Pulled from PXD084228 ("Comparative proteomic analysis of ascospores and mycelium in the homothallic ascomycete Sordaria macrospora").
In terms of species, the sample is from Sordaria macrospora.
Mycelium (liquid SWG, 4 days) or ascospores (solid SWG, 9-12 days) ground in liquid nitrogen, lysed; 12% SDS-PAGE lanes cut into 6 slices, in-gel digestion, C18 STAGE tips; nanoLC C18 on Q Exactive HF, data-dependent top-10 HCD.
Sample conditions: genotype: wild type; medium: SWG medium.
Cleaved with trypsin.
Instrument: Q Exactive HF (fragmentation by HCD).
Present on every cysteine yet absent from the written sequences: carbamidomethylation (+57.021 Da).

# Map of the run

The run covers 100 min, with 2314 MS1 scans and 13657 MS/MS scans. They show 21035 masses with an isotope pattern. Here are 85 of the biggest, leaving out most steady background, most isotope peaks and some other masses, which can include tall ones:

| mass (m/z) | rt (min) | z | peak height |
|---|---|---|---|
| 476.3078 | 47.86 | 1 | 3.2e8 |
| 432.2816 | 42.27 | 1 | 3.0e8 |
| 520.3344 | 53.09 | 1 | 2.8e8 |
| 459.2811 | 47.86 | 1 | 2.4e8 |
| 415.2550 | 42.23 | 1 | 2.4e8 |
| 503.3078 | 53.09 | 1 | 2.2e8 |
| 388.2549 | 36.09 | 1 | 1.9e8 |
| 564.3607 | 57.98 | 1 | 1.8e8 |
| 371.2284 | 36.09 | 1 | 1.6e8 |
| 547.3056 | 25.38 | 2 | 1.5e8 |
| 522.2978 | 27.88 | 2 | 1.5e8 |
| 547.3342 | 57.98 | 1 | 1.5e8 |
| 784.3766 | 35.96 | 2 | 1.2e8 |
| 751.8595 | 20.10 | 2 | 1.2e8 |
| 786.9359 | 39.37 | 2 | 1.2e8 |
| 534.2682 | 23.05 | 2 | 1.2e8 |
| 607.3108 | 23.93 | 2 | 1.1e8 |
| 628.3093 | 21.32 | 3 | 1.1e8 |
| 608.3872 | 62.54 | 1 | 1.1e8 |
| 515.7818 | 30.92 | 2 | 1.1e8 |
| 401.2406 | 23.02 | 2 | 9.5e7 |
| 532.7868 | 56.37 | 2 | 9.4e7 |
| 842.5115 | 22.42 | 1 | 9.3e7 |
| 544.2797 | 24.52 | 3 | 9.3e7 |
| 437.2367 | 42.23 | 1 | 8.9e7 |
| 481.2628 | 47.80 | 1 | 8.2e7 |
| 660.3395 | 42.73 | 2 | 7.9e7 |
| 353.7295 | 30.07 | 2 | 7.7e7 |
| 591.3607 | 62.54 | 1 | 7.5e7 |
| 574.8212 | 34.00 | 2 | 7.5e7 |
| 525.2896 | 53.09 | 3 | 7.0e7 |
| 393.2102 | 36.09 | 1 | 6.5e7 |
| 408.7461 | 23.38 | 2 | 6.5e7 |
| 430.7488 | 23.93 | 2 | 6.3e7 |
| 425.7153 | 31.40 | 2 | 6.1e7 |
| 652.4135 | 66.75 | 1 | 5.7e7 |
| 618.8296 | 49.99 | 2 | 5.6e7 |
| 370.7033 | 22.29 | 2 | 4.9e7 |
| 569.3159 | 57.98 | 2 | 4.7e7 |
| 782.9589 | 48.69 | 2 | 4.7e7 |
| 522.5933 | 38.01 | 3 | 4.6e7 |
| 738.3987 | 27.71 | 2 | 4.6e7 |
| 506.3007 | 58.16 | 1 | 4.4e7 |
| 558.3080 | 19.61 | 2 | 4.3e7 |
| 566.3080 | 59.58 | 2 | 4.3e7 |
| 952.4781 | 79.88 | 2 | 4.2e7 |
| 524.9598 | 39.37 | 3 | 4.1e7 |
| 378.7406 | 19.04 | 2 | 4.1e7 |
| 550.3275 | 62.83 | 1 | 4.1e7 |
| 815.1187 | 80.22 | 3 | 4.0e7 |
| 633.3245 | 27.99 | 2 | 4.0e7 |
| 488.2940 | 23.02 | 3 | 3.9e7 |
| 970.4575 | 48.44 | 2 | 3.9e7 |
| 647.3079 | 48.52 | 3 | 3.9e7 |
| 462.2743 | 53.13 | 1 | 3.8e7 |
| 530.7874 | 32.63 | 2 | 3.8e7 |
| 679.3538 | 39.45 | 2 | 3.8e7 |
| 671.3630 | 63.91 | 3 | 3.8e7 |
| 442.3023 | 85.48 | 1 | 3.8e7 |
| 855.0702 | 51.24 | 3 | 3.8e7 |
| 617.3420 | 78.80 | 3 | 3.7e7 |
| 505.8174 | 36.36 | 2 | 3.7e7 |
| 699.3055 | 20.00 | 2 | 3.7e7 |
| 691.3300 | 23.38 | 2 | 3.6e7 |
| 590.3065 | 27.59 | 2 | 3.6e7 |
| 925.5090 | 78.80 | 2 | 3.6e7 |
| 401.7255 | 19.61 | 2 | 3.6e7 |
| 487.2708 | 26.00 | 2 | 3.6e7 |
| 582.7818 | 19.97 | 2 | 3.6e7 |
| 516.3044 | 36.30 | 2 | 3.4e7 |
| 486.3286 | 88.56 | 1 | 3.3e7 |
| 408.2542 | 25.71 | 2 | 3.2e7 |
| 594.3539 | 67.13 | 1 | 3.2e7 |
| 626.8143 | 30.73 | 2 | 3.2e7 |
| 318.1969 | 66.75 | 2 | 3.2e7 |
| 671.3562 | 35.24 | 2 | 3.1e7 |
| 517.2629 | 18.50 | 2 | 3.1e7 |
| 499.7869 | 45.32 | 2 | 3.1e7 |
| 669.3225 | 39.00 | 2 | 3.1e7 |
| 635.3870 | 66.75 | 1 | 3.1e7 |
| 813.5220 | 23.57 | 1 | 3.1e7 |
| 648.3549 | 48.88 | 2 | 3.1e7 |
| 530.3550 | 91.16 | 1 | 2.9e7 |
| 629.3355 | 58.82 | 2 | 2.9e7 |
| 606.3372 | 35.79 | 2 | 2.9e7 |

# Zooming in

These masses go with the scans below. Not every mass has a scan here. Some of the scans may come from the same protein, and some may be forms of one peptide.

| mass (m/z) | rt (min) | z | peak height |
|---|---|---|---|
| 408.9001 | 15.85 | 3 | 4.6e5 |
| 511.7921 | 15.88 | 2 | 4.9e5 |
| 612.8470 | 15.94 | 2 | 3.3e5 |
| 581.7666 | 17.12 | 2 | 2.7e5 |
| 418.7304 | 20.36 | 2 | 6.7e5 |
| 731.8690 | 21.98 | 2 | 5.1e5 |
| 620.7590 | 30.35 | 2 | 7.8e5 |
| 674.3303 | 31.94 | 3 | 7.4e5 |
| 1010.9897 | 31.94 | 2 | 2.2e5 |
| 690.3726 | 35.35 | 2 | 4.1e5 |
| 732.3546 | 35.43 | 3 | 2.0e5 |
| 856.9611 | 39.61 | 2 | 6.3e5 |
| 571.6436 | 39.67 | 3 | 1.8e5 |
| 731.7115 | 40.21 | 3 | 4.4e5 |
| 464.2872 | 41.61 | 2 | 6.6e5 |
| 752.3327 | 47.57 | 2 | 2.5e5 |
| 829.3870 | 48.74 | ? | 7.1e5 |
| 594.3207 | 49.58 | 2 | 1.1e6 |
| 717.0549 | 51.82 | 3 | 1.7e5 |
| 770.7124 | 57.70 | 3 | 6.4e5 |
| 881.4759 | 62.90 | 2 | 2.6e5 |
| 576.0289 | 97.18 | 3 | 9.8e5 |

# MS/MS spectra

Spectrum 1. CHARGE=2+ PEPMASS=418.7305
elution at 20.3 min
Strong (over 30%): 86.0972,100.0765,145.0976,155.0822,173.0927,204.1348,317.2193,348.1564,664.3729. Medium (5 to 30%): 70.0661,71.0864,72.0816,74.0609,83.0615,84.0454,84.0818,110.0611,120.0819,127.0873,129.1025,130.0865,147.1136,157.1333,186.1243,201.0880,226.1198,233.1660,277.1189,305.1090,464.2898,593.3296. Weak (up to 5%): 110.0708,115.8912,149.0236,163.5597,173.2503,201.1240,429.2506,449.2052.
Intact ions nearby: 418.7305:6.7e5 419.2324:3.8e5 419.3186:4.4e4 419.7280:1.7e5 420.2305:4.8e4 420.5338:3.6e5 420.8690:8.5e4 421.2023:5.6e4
Potential peptides:
1. ATAEFLGK: confident
Fragment matches: y1 147.1136 | y2 204.1348 | y3 317.2193 | y4 464.2898 | y5 593.3296 | y6 664.3729 | b2 173.0927 | y1-H2O 129.1025 | y1-NH3 130.0865 | y2-H2O 186.1243 | b2-H2O 155.0822 | b3-H2O 226.1198 | a2 145.0976 | int AE 201.0880 | int EF 277.1189 | int AEF 348.1564 | int TAEF 449.2052 | immonium T 74.0609 | immonium E-H2O 84.0454 | immonium K-NH3 84.0818 | immonium L/I 86.0972 | immonium F 120.0819

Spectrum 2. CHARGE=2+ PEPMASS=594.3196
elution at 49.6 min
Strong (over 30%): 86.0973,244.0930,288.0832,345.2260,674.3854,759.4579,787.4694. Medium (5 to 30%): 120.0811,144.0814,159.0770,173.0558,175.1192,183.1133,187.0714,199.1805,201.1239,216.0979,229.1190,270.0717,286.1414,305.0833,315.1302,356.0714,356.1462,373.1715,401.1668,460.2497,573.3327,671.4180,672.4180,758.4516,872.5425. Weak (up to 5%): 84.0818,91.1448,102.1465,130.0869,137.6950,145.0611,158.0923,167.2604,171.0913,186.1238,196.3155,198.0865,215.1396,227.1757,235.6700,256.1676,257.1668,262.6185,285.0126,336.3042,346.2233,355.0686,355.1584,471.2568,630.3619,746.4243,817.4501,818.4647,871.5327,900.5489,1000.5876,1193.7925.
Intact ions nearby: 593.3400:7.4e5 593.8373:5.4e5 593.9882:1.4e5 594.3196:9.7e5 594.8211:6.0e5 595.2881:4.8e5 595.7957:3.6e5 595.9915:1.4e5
Potential peptides:
1. DGDLITIDAVR: confident
Fragment matches: y1 175.1192 | y3 345.2260 | y4 460.2497 | y5 573.3327 | y6 674.3854 | y7 787.4694 | y8 900.5489 | b2 173.0558 | b3 288.0832 | b4 401.1668 | y1-NH3 158.0923 | b3-H2O 270.0717 | a2 145.0611 | a4 373.1715 | int DA-CO 159.0770 | int DA 187.0714 | int LI-CO 199.1805 | int DL-CO 201.1239 | int IT 215.1396 | int LI 227.1757 | int DL 229.1190 | int GDL 286.1414 | immonium L/I 86.0973

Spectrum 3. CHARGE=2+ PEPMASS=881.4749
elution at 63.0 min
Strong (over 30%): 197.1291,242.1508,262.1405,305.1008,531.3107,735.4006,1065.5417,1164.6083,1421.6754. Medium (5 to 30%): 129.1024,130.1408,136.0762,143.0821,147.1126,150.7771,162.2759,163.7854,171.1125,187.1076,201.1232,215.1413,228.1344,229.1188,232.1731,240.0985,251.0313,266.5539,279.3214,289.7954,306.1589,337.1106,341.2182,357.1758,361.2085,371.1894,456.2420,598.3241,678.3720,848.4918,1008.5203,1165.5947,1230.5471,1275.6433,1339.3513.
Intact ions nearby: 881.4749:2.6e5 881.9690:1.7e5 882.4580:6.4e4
Potential peptides:
1. AAVVEQVGCLGFGLVDK: fairly confident
Fragment matches: y1 147.1126 | y2 262.1405 | y3 361.2085 | y5 531.3107 | y6 678.3720 | y7 735.4006 | y8 848.4918 | y9 1008.5203 | y10 1065.5417 | y11 1164.6083 | b2 143.0821 | b3 242.1508 | b4 341.2182 | b6 598.3241 | y1-H2O 129.1024 | y12-NH3 1275.6433 | int AV 171.1125 | int VE-CO 201.1232 | int QV 228.1344 | int VE 229.1188 | int VEQ 357.1758

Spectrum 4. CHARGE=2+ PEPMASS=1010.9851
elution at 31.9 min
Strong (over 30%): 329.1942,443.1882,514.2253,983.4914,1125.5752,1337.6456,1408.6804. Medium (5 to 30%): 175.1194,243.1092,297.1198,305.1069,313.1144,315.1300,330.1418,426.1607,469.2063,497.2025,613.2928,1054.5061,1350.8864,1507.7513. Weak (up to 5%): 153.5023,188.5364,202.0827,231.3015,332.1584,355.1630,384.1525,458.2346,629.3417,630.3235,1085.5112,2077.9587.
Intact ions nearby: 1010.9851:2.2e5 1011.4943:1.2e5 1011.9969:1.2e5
Potential peptides:
1. (ac)-ASNQAVAPDAAPAGQATEPGR: confident
Fragment matches: y1 175.1194 | y3 329.1942 | y4 458.2346 | y6 630.3235 | y10 983.4914 | y12 1125.5752 | y14 1337.6456 | y15 1408.6804 | y16 1507.7513 | b3 315.1300 | b4 443.1882 | b5 514.2253 | b6 613.2928 | b3-H2O 297.1198 | b4-NH3 426.1607 | b5-NH3 497.2025 | int SN 202.0827 | int NQ 243.1092 | int SNQ 330.1418 | int APDA 355.1630

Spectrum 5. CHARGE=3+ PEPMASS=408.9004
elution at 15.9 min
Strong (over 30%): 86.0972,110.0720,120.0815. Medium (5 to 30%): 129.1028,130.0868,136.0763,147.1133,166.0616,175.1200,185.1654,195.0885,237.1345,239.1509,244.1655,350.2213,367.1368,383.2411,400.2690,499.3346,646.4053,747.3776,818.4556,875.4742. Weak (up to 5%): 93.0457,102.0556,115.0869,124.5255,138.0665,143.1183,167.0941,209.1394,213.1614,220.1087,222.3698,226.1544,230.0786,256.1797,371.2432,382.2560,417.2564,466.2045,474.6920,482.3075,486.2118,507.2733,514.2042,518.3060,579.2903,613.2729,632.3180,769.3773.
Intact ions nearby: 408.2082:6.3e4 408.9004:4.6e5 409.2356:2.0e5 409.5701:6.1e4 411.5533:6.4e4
Potential peptides:
1. IVHGGDFVRPK: confident
Fragment matches: y1 147.1133 | y2 244.1655 | y3 400.2690 | y4 499.3346 | y5 646.4053 | y7 818.4556 | y8 875.4742 | b2 213.1614 | b3 350.2213 | b6 579.2903 | y1-H2O 129.1028 | y1-NH3 130.0868 | y2-H2O 226.1544 | y3-H2O 382.2560 | y3-NH3 383.2411 | y4-NH3 482.3075 | a2 185.1654 | int HG-CO 167.0941 | int HG 195.0885 | int VH-CO 209.1394 | int GGD 230.0786 | int VH 237.1345 | int VR 256.1797 | int HGGD 367.1368 | immonium L/I 86.0972 | immonium H 110.0720 | immonium F 120.0815

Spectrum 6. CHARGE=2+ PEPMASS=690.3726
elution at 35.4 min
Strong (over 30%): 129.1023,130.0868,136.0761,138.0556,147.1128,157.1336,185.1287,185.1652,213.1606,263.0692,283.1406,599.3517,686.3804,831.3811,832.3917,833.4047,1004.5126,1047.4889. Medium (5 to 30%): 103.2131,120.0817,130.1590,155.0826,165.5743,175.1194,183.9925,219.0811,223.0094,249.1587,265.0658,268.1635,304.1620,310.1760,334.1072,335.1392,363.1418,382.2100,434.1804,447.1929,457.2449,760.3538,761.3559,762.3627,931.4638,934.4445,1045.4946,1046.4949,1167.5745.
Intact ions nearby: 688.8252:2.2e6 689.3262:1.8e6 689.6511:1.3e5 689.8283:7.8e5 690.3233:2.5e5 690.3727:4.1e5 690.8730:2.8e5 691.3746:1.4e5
Potential peptides:
1. VLYGNFSPGGAVAK: fairly confident
Fragment matches: y1 147.1128 | y7 599.3517 | y8 686.3804 | y11 1004.5126 | y12 1167.5745 | b2 213.1606 | y1-H2O 129.1023 | y1-NH3 130.0868 | b11-H2O 1045.4946 | b11-NH3 1046.4949 | a2 185.1652 | int PGGA 283.1406 | int PGGAV 382.2100 | immonium F 120.0817 | immonium Y 136.0761
Likely interfering peptide: IAM(ox)DVASSEFYK, charge 2, m/z 688.83; its peaks: b2 185.1287 | y2 310.1760 | b4 447.1929 | y3 457.2449 | y6 760.3538 | y7 831.3811

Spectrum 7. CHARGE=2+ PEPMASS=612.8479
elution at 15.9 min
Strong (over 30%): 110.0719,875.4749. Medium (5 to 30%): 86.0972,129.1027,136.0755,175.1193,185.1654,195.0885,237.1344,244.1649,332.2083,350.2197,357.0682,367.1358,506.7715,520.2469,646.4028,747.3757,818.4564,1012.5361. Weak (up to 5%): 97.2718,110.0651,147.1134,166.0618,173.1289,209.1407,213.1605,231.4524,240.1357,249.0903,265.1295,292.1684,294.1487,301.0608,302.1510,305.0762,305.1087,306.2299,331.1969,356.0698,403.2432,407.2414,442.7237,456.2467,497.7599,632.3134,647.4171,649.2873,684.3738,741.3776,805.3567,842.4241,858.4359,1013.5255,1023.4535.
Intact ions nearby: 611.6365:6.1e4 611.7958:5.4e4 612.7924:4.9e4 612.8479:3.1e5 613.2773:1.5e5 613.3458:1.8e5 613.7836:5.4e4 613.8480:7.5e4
Same neutral mass as scan 5, at another charge and at about the same time. Recurring here: that scan's b2, b3, y1, y2, y5, y7 and y8.
Potential peptides:
1. IVHGGDFVRPK: confident
Fragment matches: y1 147.1134 | y2 244.1649 | y5 646.4028 | y7 818.4564 | y8 875.4749 | y9 1012.5361 | y9 2+ 506.7715 | b2 213.1605 | b3 350.2197 | b4 407.2414 | y1-H2O 129.1027 | b3-H2O 332.2083 | a2 185.1654 | int HG 195.0885 | int VH-CO 209.1407 | int VH 237.1344 | int HGGD 367.1358 | int FVR 403.2432 | immonium L/I 86.0972 | immonium H 110.0719

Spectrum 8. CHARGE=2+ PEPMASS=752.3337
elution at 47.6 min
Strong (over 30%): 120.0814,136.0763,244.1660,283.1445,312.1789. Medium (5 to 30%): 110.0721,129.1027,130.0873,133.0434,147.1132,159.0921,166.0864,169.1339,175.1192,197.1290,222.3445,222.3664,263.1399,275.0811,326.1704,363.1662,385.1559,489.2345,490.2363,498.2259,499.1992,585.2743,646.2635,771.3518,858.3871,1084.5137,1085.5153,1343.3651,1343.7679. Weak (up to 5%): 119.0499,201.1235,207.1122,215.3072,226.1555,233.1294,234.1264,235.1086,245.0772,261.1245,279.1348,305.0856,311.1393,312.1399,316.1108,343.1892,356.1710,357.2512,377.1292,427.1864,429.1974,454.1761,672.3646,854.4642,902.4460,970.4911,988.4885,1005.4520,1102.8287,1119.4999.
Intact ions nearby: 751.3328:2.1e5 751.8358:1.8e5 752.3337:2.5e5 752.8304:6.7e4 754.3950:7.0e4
Potential peptides:
1. (pyro)-QICNFSWSADHR: fairly confident
Fragment matches: y1 175.1192 | y2 312.1789 | y5 585.2743 | y6 771.3518 | y7 858.3871 | y8 1005.4520 | y9 1119.4999 | b3 385.1559 | b4 499.1992 | b5 646.2635 | b2-H2O 207.1122 | a2 197.1290 | immonium H 110.0721 | immonium F 120.0814 | immonium C(cam) 133.0434 | immonium W 159.0921

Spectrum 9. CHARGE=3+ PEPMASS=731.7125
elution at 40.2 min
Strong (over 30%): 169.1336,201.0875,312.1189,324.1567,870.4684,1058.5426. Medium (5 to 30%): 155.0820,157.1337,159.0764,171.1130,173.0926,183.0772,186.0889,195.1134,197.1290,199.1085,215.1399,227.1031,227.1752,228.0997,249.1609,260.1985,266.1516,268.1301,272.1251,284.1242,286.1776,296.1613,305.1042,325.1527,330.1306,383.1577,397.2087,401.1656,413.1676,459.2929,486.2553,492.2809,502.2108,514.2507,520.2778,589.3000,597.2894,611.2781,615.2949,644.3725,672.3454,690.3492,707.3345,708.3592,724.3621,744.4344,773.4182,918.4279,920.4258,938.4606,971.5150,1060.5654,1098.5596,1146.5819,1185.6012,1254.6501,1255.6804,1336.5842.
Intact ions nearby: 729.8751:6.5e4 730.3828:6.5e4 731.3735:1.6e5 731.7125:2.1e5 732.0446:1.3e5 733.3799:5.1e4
Potential peptides:
1. EAEALTPPEPVSTPEGQQAIK via the M+1 peak: confident
Fragment matches: y2 260.1985 | y4 459.2929 | y6 644.3725 | y7 773.4182 | y8 870.4684 | y9 971.5150 | y9 2+ 486.2553 | y10 1058.5426 | y12 1254.6501 | b2 201.0875 | b3 330.1306 | b4 401.1656 | b5 514.2507 | b6 615.2949 | b9 938.4606 | b2-H2O 183.0772 | b3-H2O 312.1189 | b4-H2O 383.1577 | b6-H2O 597.2894 | b9-H2O 920.4258 | a2 173.0926 | int PV-CO 169.1336 | int TP-CO 171.1130 | int GQ 186.0889 | int PP 195.1134 | int PV 197.1290 | int TP 199.1085 | int LT 215.1399 | int PE 227.1031 | int AEA 272.1251 | int PEG 284.1242 | int ALT 286.1776 | int TPP 296.1613 | int PPE 324.1567 | int PPEPV 520.2778 | int PEGQQA 611.2781

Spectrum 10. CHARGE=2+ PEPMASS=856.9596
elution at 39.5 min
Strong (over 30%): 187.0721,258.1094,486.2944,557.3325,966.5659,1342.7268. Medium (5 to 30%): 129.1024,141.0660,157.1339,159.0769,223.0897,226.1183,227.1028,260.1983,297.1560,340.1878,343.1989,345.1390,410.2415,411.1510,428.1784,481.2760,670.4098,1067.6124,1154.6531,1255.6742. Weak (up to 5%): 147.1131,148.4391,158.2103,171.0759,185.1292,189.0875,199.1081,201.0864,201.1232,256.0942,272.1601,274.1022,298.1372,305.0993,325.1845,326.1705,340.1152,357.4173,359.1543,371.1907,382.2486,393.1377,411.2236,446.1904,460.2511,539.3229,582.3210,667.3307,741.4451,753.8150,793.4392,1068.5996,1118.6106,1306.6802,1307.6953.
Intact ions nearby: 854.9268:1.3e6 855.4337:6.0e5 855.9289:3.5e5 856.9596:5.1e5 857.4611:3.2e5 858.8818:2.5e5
Potential peptides:
1. GEAISTSTPQAIAPELK: confident
Fragment matches: y1 147.1131 | y2 260.1983 | y4 486.2944 | y5 557.3325 | y6 670.4098 | y7 741.4451 | y9 966.5659 | y10 1067.6124 | y11 1154.6531 | y13 1342.7268 | b2 187.0721 | b3 258.1094 | b4 371.1907 | y1-H2O 129.1024 | y5-H2O 539.3229 | b14-H2O 1306.6802 | a2 159.0769 | a4 343.1989 | int AI-CO 157.1339 | int ST-H2O 171.0759 | int AI 185.1292 | int ST 189.0875 | int TP 199.1081 | int EA 201.0864 | int IS 201.1232 | int PQ 226.1183 | int PE 227.1028 | int AIS 272.1601 | int PQA 297.1560 | int PEL 340.1878 | int PQAI 410.2415 | int IAPE 411.2236 | int PQAIA 481.2760

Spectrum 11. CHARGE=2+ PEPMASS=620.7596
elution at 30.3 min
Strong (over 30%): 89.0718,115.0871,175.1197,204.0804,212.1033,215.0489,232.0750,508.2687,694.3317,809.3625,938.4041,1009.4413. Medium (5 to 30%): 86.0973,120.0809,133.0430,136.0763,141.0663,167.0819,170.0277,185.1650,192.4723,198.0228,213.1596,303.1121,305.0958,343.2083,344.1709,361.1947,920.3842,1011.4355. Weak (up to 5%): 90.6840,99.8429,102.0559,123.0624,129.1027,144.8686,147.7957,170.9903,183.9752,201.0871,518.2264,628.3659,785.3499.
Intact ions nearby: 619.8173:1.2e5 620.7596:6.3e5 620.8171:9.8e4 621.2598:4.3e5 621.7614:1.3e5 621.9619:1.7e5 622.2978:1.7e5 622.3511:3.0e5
Potential peptides:
1. ACAEDGEFWR: confident
Fragment matches: y1 175.1197 | y2 361.1947 | y3 508.2687 | y5 694.3317 | y6 809.3625 | y7 938.4041 | y8 1009.4413 | b2 232.0750 | b3 303.1121 | y2-NH3 344.1709 | y7-H2O 920.3842 | a2 204.0804 | int AE 201.0871 | immonium E 102.0559 | immonium F 120.0809 | immonium C(cam) 133.0430

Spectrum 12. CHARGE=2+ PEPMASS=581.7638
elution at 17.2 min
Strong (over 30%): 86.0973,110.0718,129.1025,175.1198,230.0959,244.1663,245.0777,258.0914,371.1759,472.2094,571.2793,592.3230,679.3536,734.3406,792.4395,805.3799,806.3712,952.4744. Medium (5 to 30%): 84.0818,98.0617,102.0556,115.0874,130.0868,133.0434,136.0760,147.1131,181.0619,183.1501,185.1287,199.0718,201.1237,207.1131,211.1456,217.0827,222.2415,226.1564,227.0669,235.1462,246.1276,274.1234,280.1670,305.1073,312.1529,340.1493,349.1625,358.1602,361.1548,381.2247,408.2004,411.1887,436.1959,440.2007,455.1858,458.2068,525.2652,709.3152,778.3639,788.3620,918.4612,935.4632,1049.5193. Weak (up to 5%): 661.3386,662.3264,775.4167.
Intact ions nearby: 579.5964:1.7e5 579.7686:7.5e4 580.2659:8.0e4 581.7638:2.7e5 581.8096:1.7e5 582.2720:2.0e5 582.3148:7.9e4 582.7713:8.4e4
Potential peptides:
1. EDIAYVCHR: fairly confident
Fragment matches: y1 175.1198 | y3 472.2094 | y4 571.2793 | y5 734.3406 | y6 805.3799 | y7 918.4612 | b2 245.0777 | b3 358.1602 | y3-NH3 455.1858 | y6-NH3 788.3620 | b2-H2O 227.0669 | b3-H2O 340.1493 | b4-H2O 411.1887 | a1 102.0556 | a2 217.0827 | immonium L/I 86.0973 | immonium H 110.0718 | immonium C(cam) 133.0434 | immonium Y 136.0760
Likely interfering peptide: IPCLSPNHPK, charge 2, m/z 581.81; its peaks: y1 147.1131 | b2 211.1456 | y2 244.1663 | b3 371.1759 | y3 381.2247 | y5 592.3230 | y6 679.3536 | y7 792.4395 | y8 952.4744 | y9 1049.5193

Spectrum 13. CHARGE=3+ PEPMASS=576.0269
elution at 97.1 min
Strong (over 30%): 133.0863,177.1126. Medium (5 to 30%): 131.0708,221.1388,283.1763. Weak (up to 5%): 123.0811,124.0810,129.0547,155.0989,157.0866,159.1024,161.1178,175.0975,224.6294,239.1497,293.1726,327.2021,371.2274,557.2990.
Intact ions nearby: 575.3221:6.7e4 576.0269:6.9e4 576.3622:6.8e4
Potential peptides: unknown

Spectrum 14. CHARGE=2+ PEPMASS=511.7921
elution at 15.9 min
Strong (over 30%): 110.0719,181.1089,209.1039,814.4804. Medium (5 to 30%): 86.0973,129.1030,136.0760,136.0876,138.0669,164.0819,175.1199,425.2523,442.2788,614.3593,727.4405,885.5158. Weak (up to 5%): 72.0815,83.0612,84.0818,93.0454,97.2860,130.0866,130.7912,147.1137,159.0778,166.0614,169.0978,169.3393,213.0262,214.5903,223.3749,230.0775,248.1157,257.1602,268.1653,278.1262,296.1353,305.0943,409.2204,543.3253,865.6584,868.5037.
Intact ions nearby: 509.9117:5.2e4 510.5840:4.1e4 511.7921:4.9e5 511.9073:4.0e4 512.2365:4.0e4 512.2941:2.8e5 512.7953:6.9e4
Potential peptides:
1. HASLATPAVR: confident
Fragment matches: y1 175.1199 | y4 442.2788 | y5 543.3253 | y6 614.3593 | y7 727.4405 | y8 814.4804 | y9 885.5158 | b2 209.1039 | b3 296.1353 | b4 409.2204 | y2-NH3 257.1602 | y4-NH3 425.2523 | b3-H2O 278.1262 | a2 181.1089 | int AS 159.0778 | int PA 169.0978 | int PAV 268.1653 | immonium V 72.0815 | immonium L/I 86.0973 | immonium H 110.0719

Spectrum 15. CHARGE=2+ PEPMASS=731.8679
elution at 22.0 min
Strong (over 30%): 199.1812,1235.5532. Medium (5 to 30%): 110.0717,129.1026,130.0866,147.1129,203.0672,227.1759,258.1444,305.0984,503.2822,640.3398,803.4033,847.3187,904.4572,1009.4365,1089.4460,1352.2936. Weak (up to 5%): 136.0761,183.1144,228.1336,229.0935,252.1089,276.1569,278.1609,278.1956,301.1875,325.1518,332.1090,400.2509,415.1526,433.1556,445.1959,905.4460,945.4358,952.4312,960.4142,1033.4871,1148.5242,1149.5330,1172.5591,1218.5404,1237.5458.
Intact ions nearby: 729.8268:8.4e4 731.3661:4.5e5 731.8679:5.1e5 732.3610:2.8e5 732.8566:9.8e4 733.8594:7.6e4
Potential peptides:
1. LISDETYHNLEK via the M+1 peak: confident
Fragment matches: y1 147.1129 | y2 276.1569 | y4 503.2822 | y5 640.3398 | y6 803.4033 | y7 904.4572 | y8 1033.4871 | y9 1148.5242 | y10 1235.5532 | b2 227.1759 | y1-H2O 129.1026 | y1-NH3 130.0866 | y2-H2O 258.1444 | y10-NH3 1218.5404 | a2 199.1812 | int SD 203.0672 | int NL 228.1336 | int HN 252.1089 | int SDE 332.1090 | int SDET 433.1556 | int ISDE 445.1959 | immonium H 110.0717 | immonium Y 136.0761 | y9 isotope 1149.5330

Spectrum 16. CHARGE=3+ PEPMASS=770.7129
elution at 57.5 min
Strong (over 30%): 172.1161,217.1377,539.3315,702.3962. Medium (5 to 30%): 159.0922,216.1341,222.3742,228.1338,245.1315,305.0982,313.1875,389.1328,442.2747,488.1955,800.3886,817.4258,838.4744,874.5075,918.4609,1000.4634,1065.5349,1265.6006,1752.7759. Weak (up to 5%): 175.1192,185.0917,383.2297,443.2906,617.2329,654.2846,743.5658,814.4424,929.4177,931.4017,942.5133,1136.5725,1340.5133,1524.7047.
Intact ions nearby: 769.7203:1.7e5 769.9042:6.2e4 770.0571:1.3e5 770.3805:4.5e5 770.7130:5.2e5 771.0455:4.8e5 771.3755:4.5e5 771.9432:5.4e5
Potential peptides: unassigned

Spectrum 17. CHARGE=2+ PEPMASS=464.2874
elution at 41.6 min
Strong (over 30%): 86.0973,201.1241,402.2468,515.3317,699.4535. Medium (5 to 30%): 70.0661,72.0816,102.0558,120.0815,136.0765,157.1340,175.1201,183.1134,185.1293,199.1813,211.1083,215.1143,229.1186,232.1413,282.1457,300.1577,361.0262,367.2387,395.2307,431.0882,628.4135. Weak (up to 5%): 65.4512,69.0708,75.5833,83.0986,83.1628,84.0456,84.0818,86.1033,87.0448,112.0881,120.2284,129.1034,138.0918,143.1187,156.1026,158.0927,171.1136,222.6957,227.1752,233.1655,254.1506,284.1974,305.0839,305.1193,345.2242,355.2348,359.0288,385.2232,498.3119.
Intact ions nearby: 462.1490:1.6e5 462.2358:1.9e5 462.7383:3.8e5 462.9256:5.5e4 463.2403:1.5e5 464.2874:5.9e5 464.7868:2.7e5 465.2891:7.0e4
Potential peptides:
1. EVAILGIGR: confident
Fragment matches: y1 175.1201 | y2 232.1413 | y3 345.2242 | y4 402.2468 | y5 515.3317 | y6 628.4135 | y7 699.4535 | b2 229.1186 | b3 300.1577 | y1-NH3 158.0927 | y2-NH3 215.1143 | y4-NH3 385.2232 | y5-NH3 498.3119 | b2-H2O 211.1083 | b3-H2O 282.1457 | b4-H2O 395.2307 | a1 102.0558 | a2 201.1241 | int VA-CO 143.1187 | int AI-CO 157.1340 | int VA 171.1136 | int AI 185.1293 | int IL-CO 199.1813 | int IL 227.1752 | int VAI 284.1974 | int AILG 355.2348 | immonium V 72.0816 | immonium E-H2O 84.0456 | immonium L/I 86.0973 | immonium R-NH3 112.0881

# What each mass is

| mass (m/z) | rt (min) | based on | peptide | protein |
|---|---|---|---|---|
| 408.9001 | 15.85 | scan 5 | IVHGGDFVRPK | Probable acetate kinase (A0A8S8ZY34) |
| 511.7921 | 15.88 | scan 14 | HASLATPAVR | Dihydrolipoamide acetyltransferase component of pyruvate dehydrogenase complex (A0A8S9A1K4) |
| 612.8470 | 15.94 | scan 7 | IVHGGDFVRPK | Probable acetate kinase (A0A8S8ZY34) |
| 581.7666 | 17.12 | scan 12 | EDIAYVCHR | Probable acetate kinase (A0A8S8ZY34) |
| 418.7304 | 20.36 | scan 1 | ATAEFLGK | Probable acetate kinase (A0A8S8ZY34) |
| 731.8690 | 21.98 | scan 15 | LISDETYHNLEK via the M+1 peak | Probable acetate kinase (A0A8S8ZY34) |
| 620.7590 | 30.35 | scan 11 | ACAEDGEFWR | Probable acetate kinase (A0A8S8ZY34) |
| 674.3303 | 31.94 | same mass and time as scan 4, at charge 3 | (ac)-ASNQAVAPDAAPAGQATEPGR | dihydroxy-acid dehydratase (A0A8S8ZSF6) |
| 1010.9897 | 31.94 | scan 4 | (ac)-ASNQAVAPDAAPAGQATEPGR | dihydroxy-acid dehydratase (A0A8S8ZSF6) |
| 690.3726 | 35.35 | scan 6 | VLYGNFSPGGAVAK | dihydroxy-acid dehydratase (A0A8S8ZSF6) |
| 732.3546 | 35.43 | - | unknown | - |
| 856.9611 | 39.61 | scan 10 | GEAISTSTPQAIAPELK | Dihydrolipoamide acetyltransferase component of pyruvate dehydrogenase complex (A0A8S9A1K4) |
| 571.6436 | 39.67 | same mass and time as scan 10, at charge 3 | GEAISTSTPQAIAPELK | Dihydrolipoamide acetyltransferase component of pyruvate dehydrogenase complex (A0A8S9A1K4) |
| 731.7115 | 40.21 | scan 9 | EAEALTPPEPVSTPEGQQAIK via the M+1 peak | Dihydrolipoamide acetyltransferase component of pyruvate dehydrogenase complex (A0A8S9A1K4) |
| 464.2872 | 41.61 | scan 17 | EVAILGIGR | Dihydrolipoamide acetyltransferase component of pyruvate dehydrogenase complex (A0A8S9A1K4) |
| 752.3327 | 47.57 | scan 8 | (pyro)-QICNFSWSADHR | Dihydrolipoamide acetyltransferase component of pyruvate dehydrogenase complex (A0A8S9A1K4) |
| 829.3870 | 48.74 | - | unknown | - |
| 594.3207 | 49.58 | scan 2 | DGDLITIDAVR | dihydroxy-acid dehydratase (A0A8S8ZSF6) |
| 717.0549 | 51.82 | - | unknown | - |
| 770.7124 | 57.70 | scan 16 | unknown | - |
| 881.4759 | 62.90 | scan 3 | AAVVEQVGCLGFGLVDK | Probable acetate kinase (A0A8S8ZY34) |
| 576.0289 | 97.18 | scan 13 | unknown | - |

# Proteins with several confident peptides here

- Scans 1, 3, 5, 7, 11, 12 and 15: 6 peptides of Probable acetate kinase (SMACR_04303, A0A8S8ZY34). These scans cover residues 114-145, 221-228, 391-407 and 452-461 of its 461 residues.
- Scans 2, 4 and 6: 3 peptides of dihydroxy-acid dehydratase (SMACR_02039, A0A8S8ZSF6). These scans cover residues 2-22, 436-449 and 555-565 of its 629 residues.
- Scans 8, 9, 10, 14 and 17: 5 peptides of Dihydrolipoamide acetyltransferase component of pyruvate dehydrogenase complex (SMACR_04361, A0A8S9A1K4). These scans cover residues 161-198, 225-234, 486-494 and 515-526 of its 555 residues.